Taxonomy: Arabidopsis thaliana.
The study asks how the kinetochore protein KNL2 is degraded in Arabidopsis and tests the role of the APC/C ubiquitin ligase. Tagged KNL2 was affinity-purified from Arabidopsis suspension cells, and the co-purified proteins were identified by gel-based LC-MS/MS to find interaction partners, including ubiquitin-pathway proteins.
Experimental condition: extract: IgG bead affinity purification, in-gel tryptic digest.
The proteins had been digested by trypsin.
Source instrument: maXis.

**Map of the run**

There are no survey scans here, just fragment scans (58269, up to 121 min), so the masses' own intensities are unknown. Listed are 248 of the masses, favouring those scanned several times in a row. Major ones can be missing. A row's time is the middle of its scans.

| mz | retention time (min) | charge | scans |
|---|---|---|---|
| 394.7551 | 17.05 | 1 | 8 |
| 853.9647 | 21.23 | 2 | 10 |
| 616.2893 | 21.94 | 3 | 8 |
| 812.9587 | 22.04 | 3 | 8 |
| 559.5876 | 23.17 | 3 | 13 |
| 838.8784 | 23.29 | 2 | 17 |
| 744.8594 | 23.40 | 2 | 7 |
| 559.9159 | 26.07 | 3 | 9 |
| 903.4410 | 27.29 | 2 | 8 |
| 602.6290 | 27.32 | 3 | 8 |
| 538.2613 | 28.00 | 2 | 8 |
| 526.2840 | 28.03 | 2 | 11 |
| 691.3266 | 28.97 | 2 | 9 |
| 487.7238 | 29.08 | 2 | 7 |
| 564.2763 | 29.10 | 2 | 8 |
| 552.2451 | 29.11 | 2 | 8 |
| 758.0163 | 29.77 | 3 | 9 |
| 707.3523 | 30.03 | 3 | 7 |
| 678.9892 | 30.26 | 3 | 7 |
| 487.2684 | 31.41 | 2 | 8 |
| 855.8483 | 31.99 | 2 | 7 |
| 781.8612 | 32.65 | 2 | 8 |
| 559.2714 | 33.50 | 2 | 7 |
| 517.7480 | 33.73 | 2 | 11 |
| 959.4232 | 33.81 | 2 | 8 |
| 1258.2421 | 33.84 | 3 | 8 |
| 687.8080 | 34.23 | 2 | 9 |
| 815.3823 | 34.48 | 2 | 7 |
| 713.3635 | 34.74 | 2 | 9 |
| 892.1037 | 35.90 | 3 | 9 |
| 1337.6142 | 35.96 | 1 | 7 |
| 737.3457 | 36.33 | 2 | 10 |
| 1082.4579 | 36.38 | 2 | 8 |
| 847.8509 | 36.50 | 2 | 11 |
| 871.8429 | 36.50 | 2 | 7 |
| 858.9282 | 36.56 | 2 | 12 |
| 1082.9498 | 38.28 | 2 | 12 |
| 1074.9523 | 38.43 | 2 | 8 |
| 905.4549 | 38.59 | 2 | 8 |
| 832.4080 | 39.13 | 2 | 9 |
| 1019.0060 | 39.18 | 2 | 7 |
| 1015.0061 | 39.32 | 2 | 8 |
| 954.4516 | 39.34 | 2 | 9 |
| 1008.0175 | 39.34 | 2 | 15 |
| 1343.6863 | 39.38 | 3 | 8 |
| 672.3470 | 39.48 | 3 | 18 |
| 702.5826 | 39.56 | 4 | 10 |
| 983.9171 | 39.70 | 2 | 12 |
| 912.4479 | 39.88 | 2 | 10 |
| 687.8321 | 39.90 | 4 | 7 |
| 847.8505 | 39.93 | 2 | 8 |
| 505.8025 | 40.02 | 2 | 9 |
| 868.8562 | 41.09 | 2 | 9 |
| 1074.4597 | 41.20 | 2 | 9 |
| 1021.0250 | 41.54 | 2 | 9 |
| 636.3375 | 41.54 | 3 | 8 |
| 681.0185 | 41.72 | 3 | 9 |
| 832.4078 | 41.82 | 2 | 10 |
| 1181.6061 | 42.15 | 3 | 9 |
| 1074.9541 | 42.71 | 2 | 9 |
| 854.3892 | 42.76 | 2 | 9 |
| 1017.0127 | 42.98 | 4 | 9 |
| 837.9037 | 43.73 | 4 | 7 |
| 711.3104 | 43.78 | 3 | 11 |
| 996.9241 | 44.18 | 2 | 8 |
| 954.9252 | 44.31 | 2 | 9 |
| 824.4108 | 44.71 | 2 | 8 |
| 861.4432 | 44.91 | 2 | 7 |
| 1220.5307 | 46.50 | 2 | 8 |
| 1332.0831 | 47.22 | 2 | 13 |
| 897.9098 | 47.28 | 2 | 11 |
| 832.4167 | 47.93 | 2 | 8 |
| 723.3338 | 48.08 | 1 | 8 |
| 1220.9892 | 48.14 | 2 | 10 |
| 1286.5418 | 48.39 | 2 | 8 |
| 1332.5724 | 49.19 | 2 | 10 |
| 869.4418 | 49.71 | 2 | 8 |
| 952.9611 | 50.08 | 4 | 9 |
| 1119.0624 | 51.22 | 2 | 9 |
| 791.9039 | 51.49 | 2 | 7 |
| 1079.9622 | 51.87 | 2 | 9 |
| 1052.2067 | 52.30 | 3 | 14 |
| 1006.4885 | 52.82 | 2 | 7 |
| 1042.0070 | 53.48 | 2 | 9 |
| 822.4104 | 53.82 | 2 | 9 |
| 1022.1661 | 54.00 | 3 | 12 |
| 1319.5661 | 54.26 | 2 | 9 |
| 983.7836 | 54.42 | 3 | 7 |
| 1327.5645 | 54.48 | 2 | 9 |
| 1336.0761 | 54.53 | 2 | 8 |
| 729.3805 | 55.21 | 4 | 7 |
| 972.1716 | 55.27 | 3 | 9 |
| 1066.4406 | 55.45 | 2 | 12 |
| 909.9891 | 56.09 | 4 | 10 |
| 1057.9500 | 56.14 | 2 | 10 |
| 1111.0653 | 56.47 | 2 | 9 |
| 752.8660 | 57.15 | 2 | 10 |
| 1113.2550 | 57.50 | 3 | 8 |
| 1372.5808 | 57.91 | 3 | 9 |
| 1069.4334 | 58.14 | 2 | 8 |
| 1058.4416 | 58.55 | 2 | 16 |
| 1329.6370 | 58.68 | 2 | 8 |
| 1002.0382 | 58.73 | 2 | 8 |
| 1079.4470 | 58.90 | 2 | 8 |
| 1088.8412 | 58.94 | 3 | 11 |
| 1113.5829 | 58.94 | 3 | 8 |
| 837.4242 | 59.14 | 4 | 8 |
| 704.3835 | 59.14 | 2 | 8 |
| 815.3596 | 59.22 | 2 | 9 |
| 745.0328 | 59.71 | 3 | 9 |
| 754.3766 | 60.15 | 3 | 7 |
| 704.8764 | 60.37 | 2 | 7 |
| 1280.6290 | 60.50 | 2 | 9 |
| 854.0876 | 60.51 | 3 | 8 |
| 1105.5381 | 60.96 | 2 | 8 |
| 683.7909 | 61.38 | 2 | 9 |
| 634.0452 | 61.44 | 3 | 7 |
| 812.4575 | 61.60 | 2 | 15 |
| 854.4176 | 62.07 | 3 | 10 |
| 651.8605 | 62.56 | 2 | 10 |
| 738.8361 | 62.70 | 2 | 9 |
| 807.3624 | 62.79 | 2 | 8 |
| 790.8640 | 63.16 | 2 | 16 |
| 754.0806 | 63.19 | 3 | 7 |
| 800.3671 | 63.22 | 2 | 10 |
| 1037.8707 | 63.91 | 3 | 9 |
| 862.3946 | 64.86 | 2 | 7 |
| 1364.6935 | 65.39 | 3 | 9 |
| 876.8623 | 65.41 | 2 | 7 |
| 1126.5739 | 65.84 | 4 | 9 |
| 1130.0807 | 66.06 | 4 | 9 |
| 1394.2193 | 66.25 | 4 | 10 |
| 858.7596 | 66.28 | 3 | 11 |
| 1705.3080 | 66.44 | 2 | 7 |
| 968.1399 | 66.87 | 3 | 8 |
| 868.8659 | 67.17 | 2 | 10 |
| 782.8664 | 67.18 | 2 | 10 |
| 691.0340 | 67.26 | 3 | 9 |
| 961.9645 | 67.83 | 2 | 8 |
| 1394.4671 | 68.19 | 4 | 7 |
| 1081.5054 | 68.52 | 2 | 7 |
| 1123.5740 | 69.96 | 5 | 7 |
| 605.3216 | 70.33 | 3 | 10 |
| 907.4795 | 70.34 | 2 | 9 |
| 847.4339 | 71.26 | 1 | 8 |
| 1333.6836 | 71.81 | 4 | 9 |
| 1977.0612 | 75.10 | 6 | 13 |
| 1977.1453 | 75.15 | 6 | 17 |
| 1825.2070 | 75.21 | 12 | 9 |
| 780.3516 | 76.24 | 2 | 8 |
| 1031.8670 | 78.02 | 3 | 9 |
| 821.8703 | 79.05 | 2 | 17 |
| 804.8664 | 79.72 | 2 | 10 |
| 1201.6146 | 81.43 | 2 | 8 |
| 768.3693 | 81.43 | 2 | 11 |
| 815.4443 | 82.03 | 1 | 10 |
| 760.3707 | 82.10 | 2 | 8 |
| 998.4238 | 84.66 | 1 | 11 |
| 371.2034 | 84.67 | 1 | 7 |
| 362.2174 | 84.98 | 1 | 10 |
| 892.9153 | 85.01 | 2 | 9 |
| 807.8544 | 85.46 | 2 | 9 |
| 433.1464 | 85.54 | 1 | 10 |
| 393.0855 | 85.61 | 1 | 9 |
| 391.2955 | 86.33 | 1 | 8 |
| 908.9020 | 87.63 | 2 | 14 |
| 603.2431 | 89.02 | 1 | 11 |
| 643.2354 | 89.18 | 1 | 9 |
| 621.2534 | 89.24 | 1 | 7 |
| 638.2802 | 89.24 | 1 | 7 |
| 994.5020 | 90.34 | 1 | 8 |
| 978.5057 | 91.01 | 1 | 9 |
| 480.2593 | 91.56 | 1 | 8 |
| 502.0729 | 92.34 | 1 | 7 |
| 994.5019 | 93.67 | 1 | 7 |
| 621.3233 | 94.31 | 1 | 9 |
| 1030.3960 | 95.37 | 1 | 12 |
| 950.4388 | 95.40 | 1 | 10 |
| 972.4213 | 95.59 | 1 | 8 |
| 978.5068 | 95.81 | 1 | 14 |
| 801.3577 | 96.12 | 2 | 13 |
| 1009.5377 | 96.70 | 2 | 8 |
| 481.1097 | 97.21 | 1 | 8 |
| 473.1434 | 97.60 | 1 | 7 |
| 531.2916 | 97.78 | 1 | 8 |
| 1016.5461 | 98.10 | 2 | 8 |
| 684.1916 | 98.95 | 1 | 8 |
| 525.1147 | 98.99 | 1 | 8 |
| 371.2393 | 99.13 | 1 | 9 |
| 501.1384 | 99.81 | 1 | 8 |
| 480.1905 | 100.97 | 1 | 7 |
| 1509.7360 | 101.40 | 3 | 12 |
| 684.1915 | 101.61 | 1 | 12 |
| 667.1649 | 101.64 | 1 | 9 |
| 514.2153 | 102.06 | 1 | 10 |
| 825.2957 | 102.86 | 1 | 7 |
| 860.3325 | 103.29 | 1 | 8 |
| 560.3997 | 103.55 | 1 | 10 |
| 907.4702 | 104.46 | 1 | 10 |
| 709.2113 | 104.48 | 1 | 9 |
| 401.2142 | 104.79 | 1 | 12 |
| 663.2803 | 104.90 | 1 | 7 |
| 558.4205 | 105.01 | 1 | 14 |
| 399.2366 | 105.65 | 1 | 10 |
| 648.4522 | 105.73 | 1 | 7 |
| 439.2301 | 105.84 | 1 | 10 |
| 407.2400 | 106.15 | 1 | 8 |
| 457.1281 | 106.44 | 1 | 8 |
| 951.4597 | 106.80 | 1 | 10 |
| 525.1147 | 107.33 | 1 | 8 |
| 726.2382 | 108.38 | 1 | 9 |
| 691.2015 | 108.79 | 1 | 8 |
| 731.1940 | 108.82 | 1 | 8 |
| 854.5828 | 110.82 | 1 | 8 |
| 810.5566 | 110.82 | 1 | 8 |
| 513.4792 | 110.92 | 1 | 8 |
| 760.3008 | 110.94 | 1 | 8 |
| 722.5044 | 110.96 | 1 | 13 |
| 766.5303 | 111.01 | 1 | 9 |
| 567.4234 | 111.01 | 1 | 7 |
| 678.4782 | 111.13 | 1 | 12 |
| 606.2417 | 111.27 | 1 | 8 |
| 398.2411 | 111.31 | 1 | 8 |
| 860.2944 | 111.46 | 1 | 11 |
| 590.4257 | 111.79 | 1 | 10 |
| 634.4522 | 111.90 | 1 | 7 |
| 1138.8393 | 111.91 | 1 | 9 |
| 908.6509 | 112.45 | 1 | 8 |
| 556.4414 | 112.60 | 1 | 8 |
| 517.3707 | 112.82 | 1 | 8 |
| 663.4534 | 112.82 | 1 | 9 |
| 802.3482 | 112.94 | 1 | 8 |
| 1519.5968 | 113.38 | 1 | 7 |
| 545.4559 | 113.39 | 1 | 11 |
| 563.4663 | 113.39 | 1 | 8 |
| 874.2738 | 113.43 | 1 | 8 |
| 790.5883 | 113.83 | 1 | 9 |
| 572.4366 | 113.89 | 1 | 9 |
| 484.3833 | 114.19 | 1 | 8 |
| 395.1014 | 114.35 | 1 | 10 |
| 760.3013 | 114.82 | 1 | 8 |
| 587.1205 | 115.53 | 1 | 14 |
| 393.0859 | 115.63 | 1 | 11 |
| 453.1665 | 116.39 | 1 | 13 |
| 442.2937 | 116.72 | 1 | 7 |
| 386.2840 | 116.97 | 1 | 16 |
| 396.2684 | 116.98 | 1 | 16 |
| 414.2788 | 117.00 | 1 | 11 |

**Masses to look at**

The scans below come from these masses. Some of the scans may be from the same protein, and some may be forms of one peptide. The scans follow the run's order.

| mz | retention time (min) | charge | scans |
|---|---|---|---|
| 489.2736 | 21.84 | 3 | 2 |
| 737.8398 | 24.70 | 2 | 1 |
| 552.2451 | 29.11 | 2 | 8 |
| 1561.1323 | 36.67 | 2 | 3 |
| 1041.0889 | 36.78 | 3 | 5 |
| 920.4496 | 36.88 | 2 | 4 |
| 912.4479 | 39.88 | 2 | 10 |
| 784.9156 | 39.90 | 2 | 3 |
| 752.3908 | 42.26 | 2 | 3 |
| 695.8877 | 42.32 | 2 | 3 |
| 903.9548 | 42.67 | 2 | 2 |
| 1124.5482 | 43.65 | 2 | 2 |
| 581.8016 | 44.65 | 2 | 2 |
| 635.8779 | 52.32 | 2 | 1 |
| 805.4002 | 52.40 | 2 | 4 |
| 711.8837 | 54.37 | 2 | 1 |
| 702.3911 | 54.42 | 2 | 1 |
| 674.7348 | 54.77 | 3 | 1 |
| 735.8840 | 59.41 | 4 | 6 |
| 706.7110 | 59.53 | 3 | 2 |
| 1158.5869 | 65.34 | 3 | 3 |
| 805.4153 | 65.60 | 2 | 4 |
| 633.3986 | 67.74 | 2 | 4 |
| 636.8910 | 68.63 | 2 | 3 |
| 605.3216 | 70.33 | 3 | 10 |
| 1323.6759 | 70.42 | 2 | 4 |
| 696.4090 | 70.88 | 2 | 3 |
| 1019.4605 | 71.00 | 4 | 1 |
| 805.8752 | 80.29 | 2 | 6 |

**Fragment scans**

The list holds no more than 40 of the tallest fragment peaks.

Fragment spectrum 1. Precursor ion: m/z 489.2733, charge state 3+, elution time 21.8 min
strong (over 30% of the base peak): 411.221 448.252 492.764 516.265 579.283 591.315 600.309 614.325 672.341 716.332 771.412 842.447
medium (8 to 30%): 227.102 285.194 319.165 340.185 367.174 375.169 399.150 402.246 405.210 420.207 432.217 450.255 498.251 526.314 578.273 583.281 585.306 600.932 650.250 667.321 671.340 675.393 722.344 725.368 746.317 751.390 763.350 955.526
Marked peaks: 285.19 -> b3, 340.19 -> internal-PEI, 411.22 -> internal-PEIA, 448.25 -> y4, 585.31 -> y5, 591.32 -> y11^2, 672.34 -> y6, 771.41 -> y7, 842.45 -> y8, 955.53 -> y9
ID: GKVPEIAVSHVSSR
Confidence: almost certain

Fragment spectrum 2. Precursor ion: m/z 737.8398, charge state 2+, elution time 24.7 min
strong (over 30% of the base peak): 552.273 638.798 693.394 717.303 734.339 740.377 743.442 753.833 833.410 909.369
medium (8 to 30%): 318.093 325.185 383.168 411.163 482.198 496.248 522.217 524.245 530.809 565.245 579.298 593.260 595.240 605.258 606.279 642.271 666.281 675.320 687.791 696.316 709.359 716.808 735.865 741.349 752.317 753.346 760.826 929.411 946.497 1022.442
Marked peaks: 318.09 -> b3, 325.19 -> internal-PNL, 579.30 -> y10^2, 606.28 -> y5, 642.27 -> b6, 734.34 -> y6, 741.35 -> b7, 833.41 -> y7, 946.50 -> y8
ID: SDDPNLVQNTTDR
Confidence: highly likely

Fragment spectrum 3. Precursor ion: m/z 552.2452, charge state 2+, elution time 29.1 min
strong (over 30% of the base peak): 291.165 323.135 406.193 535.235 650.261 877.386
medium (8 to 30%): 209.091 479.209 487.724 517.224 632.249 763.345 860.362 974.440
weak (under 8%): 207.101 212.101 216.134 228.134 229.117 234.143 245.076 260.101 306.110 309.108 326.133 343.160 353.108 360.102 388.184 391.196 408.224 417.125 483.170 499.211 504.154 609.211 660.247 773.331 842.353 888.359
Marked peaks: 216.13 -> y2-18, 234.14 -> y2, 245.08 -> b2, 291.17 -> y3, 388.18 -> y4-18, 406.19 -> y4
ID: DEAAPVDDGSK
Confidence: about even

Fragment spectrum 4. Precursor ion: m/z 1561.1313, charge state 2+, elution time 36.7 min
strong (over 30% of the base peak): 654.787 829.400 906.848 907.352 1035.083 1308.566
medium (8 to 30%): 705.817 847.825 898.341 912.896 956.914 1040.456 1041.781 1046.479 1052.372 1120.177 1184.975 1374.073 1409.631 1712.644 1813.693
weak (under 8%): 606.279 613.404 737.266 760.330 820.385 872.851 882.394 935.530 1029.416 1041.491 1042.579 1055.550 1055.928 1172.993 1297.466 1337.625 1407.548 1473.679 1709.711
Marked peaks: 606.28 -> y6, 882.39 -> y8, 912.90 -> y17^2, 1052.37 -> b13, 1297.47 -> b16, 1308.57 -> y12, 1712.64 -> b20, 1813.69 -> b21
ID: GSGSSGSDGSSGEGTSGTEQTPEAEFEEASGSR
Confidence: about even

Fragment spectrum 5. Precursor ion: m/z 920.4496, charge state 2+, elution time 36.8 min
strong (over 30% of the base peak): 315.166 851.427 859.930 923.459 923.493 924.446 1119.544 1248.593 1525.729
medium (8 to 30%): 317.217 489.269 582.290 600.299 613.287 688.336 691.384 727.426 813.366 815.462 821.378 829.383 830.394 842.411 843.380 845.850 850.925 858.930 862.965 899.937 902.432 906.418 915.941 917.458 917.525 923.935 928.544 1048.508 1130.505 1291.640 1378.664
Marked peaks: 315.17 -> b3, 317.22 -> y3, 691.38 -> y6, 1048.51 -> y9, 1119.54 -> y10, 1291.64 -> y12, 1378.66 -> y13, 1525.73 -> y14
ID: SQVFSTAADNQM(ox)QVGIK
Confidence: highly likely

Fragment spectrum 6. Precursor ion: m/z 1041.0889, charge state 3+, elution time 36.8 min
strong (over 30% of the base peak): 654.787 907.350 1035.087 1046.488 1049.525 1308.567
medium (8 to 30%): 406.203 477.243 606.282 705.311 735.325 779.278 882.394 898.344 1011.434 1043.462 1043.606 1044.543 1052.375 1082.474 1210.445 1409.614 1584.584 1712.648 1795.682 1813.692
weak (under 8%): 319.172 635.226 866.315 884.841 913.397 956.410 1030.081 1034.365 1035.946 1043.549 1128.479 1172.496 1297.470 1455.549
Marked peaks: 319.17 -> y3, 406.20 -> y4, 477.24 -> y5, 606.28 -> y6, 635.23 -> b8, 654.79 -> y12^2, 705.31 -> y13^2, 735.33 -> y7, 779.28 -> b10, 866.32 -> b11, 882.39 -> y8, 956.41 -> y18^2, 1011.43 -> y9, 1034.37 -> b13-18, 1035.09 -> precursor-18^3, 1052.38 -> b13, 1082.47 -> y10, 1128.48 -> y22^2, 1210.45 -> b15, 1297.47 -> b16, 1308.57 -> y12, 1409.61 -> y13, 1455.55 -> b18, 1584.58 -> b19, 1712.65 -> b20, 1795.68 -> b21-18, 1813.69 -> b21
ID: GSGSSGSDGSSGEGTSGTEQTPEAEFEEASGSR
Confidence: almost certain

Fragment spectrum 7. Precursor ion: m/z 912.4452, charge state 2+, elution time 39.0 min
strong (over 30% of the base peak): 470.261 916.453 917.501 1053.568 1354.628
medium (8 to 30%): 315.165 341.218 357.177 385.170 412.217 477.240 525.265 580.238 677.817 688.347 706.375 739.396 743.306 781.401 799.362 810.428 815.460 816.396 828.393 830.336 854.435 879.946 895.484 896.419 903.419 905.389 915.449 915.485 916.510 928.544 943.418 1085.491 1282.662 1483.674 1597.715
Marked peaks: 315.17 -> internal-TAAA, 341.22 -> b3, 357.18 -> internal-INE, 412.22 -> internal-PTAAA, 470.26 -> b4, 580.24 -> y5, 677.82 -> y13^2, 739.40 -> b7, 743.31 -> y6, 799.36 -> y15^2, 810.43 -> b8, 830.34 -> y7, 943.42 -> y8, 1085.49 -> y10, 1354.63 -> y13, 1483.67 -> y14, 1597.72 -> y15
ID: IINEPTAAALSYGM(ox)NN(deam)K
Confidence: about even
Close rivals: IINEPTAAALSYGM(ox)N(deam)NK - about even

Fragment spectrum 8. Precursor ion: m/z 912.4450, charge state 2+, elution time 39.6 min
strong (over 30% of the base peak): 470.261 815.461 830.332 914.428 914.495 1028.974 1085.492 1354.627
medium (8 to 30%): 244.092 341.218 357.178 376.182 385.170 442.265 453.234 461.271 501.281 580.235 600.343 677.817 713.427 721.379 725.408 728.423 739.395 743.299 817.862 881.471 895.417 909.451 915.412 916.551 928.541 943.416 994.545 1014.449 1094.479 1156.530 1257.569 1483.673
Marked peaks: 244.09 -> internal-NE, 341.22 -> b3, 357.18 -> internal-INE, 376.18 -> y3, 442.27 -> a4, 453.23 -> b4-17, 470.26 -> b4, 580.24 -> y5, 677.82 -> y13^2, 721.38 -> b7-18, 739.40 -> b7, 743.30 -> y6, 830.33 -> y7, 881.47 -> b9, 943.42 -> y8, 994.55 -> b10, 1014.45 -> y9, 1085.49 -> y10, 1156.53 -> y11, 1257.57 -> y12, 1354.63 -> y13, 1483.67 -> y14
ID: IINEPTAAALSYGM(ox)NN(deam)K
Confidence: more likely than not
Close rivals: IINEPTAAALSYGM(ox)N(deam)NK - less likely

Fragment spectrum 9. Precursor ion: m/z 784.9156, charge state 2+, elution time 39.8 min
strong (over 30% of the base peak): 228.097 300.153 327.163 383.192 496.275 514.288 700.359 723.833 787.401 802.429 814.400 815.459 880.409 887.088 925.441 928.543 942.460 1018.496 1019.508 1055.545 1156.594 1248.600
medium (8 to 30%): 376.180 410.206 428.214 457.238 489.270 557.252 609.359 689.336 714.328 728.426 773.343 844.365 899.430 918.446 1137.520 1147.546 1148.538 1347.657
Marked peaks: 300.15 -> b3, 457.24 -> internal-TIQN, 489.27 -> y5, 496.28 -> b5-18, 514.29 -> b5, 609.36 -> b6-18, 700.36 -> y7, 814.40 -> y8, 925.44 -> y9-17, 942.46 -> y9, 1055.55 -> y10, 1156.59 -> y11
ID: ADLITIQNPNAVDGK
Confidence: almost certain

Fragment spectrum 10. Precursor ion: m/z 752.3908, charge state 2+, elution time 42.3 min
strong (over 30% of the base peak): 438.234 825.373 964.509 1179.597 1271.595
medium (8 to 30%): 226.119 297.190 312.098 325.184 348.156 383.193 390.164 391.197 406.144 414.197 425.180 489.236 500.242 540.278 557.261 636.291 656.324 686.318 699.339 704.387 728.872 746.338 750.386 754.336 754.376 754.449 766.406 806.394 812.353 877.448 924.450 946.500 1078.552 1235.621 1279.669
Marked peaks: 226.12 -> b2, 297.19 -> a3, 325.18 -> b3, 414.20 -> internal-TNPT, 438.23 -> y4, 540.28 -> b5, 766.41 -> y7, 946.50 -> y9-18, 964.51 -> y9, 1078.55 -> y10, 1179.60 -> y11
ID: (+26)-QAVTNPTNTIFGSK
Confidence: about even

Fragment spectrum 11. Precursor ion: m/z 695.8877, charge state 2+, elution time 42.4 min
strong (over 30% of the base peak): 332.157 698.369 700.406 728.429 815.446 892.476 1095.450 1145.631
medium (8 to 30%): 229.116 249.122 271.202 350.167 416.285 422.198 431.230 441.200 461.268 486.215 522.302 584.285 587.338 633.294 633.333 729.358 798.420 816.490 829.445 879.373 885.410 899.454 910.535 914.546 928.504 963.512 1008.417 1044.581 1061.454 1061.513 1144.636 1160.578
Marked peaks: 416.29 -> y4, 522.30 -> y9^2, 914.55 -> y8, 1144.64 -> y10
ID: VFTEFTHIVAVK
Confidence: highly likely

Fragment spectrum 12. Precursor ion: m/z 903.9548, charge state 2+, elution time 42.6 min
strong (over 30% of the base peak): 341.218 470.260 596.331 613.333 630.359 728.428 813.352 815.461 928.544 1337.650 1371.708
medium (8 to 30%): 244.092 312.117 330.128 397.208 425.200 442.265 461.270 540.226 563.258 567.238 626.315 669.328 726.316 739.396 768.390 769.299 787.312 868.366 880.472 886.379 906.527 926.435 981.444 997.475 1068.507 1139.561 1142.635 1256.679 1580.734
Marked peaks: 341.22 -> b3, 442.27 -> a4, 470.26 -> b4, 563.26 -> y5, 669.33 -> y13^2, 726.32 -> y6, 739.40 -> b7, 813.35 -> y7, 926.44 -> y8, 997.48 -> y9, 1068.51 -> y10, 1337.65 -> y13, 1580.73 -> y15
ID: IINEPTAAALSYGMNNK
Confidence: almost certain

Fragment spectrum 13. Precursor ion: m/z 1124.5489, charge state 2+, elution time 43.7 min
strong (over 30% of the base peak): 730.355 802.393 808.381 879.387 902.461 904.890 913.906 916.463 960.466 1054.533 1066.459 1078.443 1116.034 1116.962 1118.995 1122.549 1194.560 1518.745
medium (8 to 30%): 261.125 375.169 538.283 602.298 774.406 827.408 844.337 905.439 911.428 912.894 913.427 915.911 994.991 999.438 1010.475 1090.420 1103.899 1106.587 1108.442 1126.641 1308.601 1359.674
Marked peaks: 261.13 -> b2, 375.17 -> b3, 538.28 -> y4, 602.30 -> b5, 730.36 -> b6, 827.41 -> b7, 1010.48 -> y9, 1054.53 -> b9, 1116.03 -> precursor-17^2, 1194.56 -> y11, 1308.60 -> y12, 1518.75 -> y14
ID: M(ox)LNLNQPLNPSGTANEEVYK
Confidence: highly likely

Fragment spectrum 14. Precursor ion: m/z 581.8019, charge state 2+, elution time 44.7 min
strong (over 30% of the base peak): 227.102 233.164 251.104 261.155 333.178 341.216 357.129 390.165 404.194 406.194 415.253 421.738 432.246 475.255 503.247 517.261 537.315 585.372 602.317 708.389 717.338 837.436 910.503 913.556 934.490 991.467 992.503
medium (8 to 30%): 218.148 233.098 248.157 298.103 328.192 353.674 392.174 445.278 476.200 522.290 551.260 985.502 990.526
Marked peaks: 218.15 -> y2, 333.18 -> y3, 432.25 -> y4, 708.39 -> y6, 837.44 -> y7, 934.49 -> y8
ID: DIPEYLVDAK
Confidence: almost certain

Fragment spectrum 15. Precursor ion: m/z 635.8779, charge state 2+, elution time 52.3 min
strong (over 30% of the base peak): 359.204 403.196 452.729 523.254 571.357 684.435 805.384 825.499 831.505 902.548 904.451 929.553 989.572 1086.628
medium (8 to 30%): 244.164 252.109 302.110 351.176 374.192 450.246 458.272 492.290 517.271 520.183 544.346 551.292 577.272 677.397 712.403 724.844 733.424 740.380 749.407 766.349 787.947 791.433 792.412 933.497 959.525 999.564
Marked peaks: 359.20 -> y3, 403.20 -> internal-PSAF, 458.27 -> y4, 571.36 -> y5, 684.44 -> y6, 831.51 -> y7, 902.55 -> y8, 989.57 -> y9, 1086.63 -> y10
ID: LAPSAFILVPSR
Confidence: almost certain

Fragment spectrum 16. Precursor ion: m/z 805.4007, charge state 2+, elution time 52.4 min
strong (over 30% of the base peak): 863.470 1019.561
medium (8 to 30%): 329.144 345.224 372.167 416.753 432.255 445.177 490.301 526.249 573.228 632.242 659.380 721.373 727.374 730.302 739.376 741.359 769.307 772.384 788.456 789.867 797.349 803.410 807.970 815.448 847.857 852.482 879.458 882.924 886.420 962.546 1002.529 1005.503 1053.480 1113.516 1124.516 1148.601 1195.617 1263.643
Marked peaks: 345.22 -> y3, 432.26 -> y4, 573.23 -> b5-18, 659.38 -> y6, 730.30 -> b7-17, 863.47 -> y8, 962.55 -> y9, 1002.53 -> y10-17, 1019.56 -> y10, 1148.60 -> y11
ID: EAFNEGVGFNISGLR
Confidence: almost certain

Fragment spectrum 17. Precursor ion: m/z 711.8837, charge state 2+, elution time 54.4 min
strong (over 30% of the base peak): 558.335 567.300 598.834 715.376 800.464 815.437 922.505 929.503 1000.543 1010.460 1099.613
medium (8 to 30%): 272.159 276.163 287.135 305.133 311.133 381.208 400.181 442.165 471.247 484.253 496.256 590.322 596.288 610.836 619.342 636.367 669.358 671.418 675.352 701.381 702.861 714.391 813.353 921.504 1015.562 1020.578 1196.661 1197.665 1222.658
Marked peaks: 272.16 -> b3, 484.25 -> b5-18, 567.30 -> y10-18^2, 619.34 -> y5-17, 636.37 -> y5, 921.50 -> y8, 1020.58 -> y9, 1222.66 -> y11
ID: TVAMVGLDQFITK
Confidence: more likely than not

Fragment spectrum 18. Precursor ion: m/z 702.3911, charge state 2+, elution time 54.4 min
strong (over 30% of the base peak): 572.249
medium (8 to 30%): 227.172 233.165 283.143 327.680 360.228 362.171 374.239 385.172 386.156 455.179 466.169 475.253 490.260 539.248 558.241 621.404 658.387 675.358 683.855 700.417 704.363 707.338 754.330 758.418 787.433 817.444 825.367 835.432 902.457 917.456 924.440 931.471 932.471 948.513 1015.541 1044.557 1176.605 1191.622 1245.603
Marked peaks: 360.23 -> b3, 374.24 -> y3, 931.47 -> b8, 1044.56 -> y9, 1191.62 -> y10
ID: VLFLDDDIVVQK
Confidence: highly likely

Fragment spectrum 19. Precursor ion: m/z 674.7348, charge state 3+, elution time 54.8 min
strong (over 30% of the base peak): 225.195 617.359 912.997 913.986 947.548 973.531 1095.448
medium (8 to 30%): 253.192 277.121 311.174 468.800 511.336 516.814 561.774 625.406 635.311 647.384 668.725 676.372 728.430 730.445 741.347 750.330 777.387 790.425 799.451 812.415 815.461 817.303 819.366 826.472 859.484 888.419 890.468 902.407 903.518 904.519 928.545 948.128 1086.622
Marked peaks: 468.80 -> b9^2, 617.36 -> y5, 625.41 -> b6, 668.73 -> precursor-18^3, 730.45 -> y6, 859.48 -> y7, 947.55 -> y17^2, 973.53 -> y8, 1086.62 -> y9
ID: KPASIKPLTLNELTDLLR
Confidence: highly likely

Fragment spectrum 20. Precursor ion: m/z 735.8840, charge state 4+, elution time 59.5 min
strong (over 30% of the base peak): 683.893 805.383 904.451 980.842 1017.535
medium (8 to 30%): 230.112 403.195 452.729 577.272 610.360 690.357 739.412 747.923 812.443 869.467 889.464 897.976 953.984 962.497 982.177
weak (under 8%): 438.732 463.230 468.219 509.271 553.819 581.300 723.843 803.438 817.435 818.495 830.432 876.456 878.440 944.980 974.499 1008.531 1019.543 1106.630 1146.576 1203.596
Marked peaks: no assignments
ID: no peptide assigned

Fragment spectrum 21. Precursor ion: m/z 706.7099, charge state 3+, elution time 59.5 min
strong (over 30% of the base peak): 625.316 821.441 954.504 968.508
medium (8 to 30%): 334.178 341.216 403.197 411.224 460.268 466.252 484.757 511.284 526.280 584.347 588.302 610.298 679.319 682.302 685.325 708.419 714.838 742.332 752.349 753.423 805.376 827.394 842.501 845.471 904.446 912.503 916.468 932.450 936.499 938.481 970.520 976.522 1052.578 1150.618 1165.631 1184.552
Marked peaks: 411.22 -> y7^2, 484.76 -> y8^2, 526.28 -> b9^2, 588.30 -> internal-PVLYD, 625.32 -> y5, 753.42 -> b6, 821.44 -> y7, 936.50 -> b8-18, 954.50 -> b8, 968.51 -> y8, 1150.62 -> b10
ID: FLHIIENSPVFPVLYDSK
Confidence: highly likely

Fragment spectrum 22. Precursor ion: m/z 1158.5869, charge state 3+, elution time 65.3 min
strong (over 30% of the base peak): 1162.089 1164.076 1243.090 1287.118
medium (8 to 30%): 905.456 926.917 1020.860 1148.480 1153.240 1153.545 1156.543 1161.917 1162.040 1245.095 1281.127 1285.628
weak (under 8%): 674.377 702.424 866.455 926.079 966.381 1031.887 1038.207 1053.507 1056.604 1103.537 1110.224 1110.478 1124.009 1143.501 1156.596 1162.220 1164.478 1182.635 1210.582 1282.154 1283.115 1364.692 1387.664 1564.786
Marked peaks: 926.92 -> b18^2, 1056.60 -> y11, 1110.48 -> b10, 1182.64 -> y25^2, 1245.10 -> b25^2
ID: TPGHPENFETPGVETTTGPLGQGIANAVGLALAEK
Confidence: about even

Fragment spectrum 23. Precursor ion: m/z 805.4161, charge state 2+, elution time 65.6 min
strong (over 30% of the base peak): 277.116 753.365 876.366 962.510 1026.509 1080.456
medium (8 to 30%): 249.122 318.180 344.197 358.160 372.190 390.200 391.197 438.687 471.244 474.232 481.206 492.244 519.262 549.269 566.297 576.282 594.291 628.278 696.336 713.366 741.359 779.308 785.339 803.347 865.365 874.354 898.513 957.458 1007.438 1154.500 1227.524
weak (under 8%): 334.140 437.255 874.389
Marked peaks: 471.24 -> b4, 962.51 -> y8-64, 1026.51 -> y8
ID: LDLELPALLYM(ox)M(ox)R
Confidence: about even

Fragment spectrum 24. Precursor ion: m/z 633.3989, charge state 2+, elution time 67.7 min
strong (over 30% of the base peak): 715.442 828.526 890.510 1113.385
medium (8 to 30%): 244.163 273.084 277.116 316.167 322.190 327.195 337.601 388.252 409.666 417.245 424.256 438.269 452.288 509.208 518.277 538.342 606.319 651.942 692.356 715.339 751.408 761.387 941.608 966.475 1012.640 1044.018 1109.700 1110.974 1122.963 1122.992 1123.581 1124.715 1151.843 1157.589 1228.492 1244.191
Marked peaks: 438.27 -> b5, 715.44 -> y7, 828.53 -> y8, 941.61 -> y9, 1012.64 -> y10, 1109.70 -> y11
ID: GVPAIIGVLASIR
Confidence: highly likely

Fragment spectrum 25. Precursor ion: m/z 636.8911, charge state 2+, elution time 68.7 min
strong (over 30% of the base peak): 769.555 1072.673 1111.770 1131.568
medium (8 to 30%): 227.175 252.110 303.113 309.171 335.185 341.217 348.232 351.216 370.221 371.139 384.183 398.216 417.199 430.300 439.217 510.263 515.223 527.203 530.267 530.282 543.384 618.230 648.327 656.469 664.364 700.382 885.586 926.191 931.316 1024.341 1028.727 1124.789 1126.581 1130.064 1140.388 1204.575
Marked peaks: 430.30 -> y4, 543.38 -> y5, 656.47 -> y6, 769.56 -> y7, 1072.67 -> y10
ID: SISTDILLGLLK
Confidence: highly likely

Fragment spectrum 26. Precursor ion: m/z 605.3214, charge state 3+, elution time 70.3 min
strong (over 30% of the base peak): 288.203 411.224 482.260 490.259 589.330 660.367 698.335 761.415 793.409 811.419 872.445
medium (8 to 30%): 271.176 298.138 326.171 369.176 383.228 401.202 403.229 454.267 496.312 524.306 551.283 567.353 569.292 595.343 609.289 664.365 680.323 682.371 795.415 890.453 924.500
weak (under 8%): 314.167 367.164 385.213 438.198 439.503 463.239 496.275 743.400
Marked peaks: 271.18 -> y2-17, 288.20 -> y2, 298.14 -> internal-PAE, 383.23 -> a4, 401.20 -> internal-EIAS, 403.23 -> y3, 411.22 -> b4, 482.26 -> internal-PAEIA, 490.26 -> y4, 496.31 -> a5, 524.31 -> b5, 569.29 -> internal-PAEIAS, 589.33 -> y5, 595.34 -> b6, 660.37 -> y6, 664.37 -> b7-18, 682.37 -> b7, 743.40 -> y7-18, 761.42 -> y7, 793.41 -> b8-18, 811.42 -> b8, 872.45 -> y8-18, 890.45 -> y8, 924.50 -> b9
ID: IPAEIASEIETAVSDLR
Confidence: almost certain

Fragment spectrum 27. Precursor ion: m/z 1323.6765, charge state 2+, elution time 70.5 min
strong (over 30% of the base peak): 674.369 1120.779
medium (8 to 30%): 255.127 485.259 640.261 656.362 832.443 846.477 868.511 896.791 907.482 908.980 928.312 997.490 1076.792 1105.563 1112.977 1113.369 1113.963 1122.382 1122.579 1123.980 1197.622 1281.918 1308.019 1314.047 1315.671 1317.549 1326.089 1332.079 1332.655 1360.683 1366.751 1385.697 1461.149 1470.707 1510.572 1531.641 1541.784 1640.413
Marked peaks: 868.51 -> b9, 1105.56 -> y9, 1385.70 -> b13, 1541.78 -> b15
ID: ITDGALVVVDC(cam)IEGVC(cam)VQTETVLR
Confidence: about even

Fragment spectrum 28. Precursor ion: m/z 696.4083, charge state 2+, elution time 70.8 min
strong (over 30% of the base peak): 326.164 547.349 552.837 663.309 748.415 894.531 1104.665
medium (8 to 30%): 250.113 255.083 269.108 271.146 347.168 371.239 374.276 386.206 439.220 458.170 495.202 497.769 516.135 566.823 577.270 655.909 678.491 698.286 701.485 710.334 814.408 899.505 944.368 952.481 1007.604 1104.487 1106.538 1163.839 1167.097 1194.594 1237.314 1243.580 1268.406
Marked peaks: 547.35 -> y5, 552.84 -> y10^2, 894.53 -> y8, 1007.60 -> y9, 1104.67 -> y10
ID: SSIPISFLSSLLK
Confidence: highly likely

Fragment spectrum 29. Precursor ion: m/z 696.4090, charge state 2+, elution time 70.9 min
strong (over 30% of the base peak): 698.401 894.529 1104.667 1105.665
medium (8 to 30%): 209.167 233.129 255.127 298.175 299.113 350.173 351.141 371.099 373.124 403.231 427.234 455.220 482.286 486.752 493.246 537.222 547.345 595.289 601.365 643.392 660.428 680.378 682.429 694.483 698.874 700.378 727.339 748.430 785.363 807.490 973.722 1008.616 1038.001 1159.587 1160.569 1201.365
Same precursor as scan 28 and at about the same time. The peaks in common include that scan's y5, y8 and y10.
Marked peaks: 298.18 -> internal-SIP, 547.35 -> y5, 660.43 -> y6, 807.49 -> y7, 894.53 -> y8, 1104.67 -> y10, 1105.67 -> y10+i
ID: SSIPISFLSSLLK
Confidence: highly likely

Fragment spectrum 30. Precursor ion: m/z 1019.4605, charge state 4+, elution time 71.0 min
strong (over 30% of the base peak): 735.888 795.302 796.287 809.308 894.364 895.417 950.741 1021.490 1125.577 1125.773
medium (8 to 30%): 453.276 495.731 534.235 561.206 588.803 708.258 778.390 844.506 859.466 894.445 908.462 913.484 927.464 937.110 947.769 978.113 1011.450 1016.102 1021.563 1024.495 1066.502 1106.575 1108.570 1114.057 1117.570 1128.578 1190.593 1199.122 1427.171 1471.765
Marked peaks: 453.28 -> b4, 708.26 -> y5, 795.30 -> y6, 894.36 -> y7, 1024.50 -> b17^2
ID: EIPIPDQM(ox)DIYHLSHEIEATDMSSLEAVVSC(cam)DEER
Confidence: about even
Close rivals: EIPIPDQMDIYHLSHEIEATDM(ox)SSLEAVVSC(cam)DEER - less likely

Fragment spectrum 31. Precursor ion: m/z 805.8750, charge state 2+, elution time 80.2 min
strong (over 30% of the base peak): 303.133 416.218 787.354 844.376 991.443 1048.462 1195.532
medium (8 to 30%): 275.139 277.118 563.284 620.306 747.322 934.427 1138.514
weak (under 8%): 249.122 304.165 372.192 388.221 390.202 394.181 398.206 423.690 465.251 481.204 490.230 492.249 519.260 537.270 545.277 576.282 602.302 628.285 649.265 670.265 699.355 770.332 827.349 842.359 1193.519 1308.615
Marked peaks: no assignments
ID: none found

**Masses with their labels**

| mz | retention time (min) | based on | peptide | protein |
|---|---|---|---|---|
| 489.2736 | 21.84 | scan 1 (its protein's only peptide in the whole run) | GKVPEIAVSHVSSR | APUM24 (rests on one peptide) |
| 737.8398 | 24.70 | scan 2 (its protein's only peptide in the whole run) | SDDPNLVQNTTDR | GSTT3 (rests on one peptide) |
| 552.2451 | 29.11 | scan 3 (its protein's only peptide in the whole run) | DEAAPVDDGSK (uncertain) | WIP3, if the peptide is right (rests on one peptide) |
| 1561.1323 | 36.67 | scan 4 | GSGSSGSDGSSGEGTSGTEQTPEAEFEEASGSR (uncertain) | HSP70-9, if the peptide is right |
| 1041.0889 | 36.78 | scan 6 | GSGSSGSDGSSGEGTSGTEQTPEAEFEEASGSR | HSP70-9 |
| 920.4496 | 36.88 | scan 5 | SQVFSTAADNQM(ox)QVGIK | HSP70-9 |
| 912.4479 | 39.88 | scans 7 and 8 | IINEPTAAALSYGM(ox)NN(deam)K (site uncertain) | HSP70-9 |
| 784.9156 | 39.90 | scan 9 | ADLITIQNPNAVDGK | CYP65 |
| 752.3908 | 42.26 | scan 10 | (+26)-QAVTNPTNTIFGSK (only a guess) | HSP70-9, if the peptide is right |
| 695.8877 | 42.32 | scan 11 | VFTEFTHIVAVK | CYP65 |
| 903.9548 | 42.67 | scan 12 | IINEPTAAALSYGMNNK | HSP70-9 |
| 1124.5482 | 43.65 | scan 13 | M(ox)LNLNQPLNPSGTANEEVYK | SLY1 |
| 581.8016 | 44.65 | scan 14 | DIPEYLVDAK | RH16 |
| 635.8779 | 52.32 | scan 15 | LAPSAFILVPSR | RH16 |
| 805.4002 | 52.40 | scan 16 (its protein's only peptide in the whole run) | EAFNEGVGFNISGLR | MED17 (rests on one peptide) |
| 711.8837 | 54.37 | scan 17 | TVAMVGLDQFITK (uncertain) | LOS1, if the peptide is right |
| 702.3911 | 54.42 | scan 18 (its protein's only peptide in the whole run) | VLFLDDDIVVQK | GAUT4 (rests on one peptide) |
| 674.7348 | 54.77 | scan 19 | KPASIKPLTLNELTDLLR | At1g72550 |
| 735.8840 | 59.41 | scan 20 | no label | - |
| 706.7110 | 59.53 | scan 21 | FLHIIENSPVFPVLYDSK | At1g72550 |
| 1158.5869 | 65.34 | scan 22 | TPGHPENFETPGVETTTGPLGQGIANAVGLALAEK (uncertain) | a variant or close relative of TKL-1, if the peptide is right |
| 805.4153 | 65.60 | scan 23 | LDLELPALLYM(ox)M(ox)R (uncertain) | ABCF1, if the peptide is right |
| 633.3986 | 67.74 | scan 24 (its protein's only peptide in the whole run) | GVPAIIGVLASIR | At4g00750 (rests on one peptide) |
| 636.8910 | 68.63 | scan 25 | SISTDILLGLLK | At4g18465 |
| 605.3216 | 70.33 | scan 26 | IPAEIASEIETAVSDLR | HSP70-9 |
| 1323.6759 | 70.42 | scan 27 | ITDGALVVVDC(cam)IEGVC(cam)VQTETVLR (uncertain) | LOS1, if the peptide is right |
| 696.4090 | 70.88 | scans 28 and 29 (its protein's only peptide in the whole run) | SSIPISFLSSLLK | SETH6 (rests on one peptide) |
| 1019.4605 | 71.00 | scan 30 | EIPIPDQM(ox)DIYHLSHEIEATDMSSLEAVVSC(cam)DEER (only a guess) | ABCF1, if the peptide is right |
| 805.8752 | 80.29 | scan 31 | no label | - |

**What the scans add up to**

- Scans 5, 6, 7, 8, 12 and 26: 4 peptides of Heat shock 70 kDa protein 9, mitochondrial (HSP70-9, Q8GUM2). These scans cover residues 218-234, 467-483, 601-617 and 649-681 of its 682 residues. Scans 4 and 10 may belong here too.
- Scans 9 and 11: 2 peptides of Peptidyl-prolyl cis-trans isomerase CYP65 (CYP65, Q9FJX0). These scans cover residues 109-120 and 153-167 of its 595 residues.
- Scans 14 and 15: 2 peptides of DEAD-box ATP-dependent RNA helicase 16 (RH16, Q9SW44). These scans cover residues 119-130 and 545-554 of its 626 residues.
- Scans 19 and 21: 2 peptides of Phenylalanine--tRNA ligase beta subunit, cytoplasmic (At1g72550, Q9SGE9). These scans cover residues 211-228 and 385-402 of its 598 residues.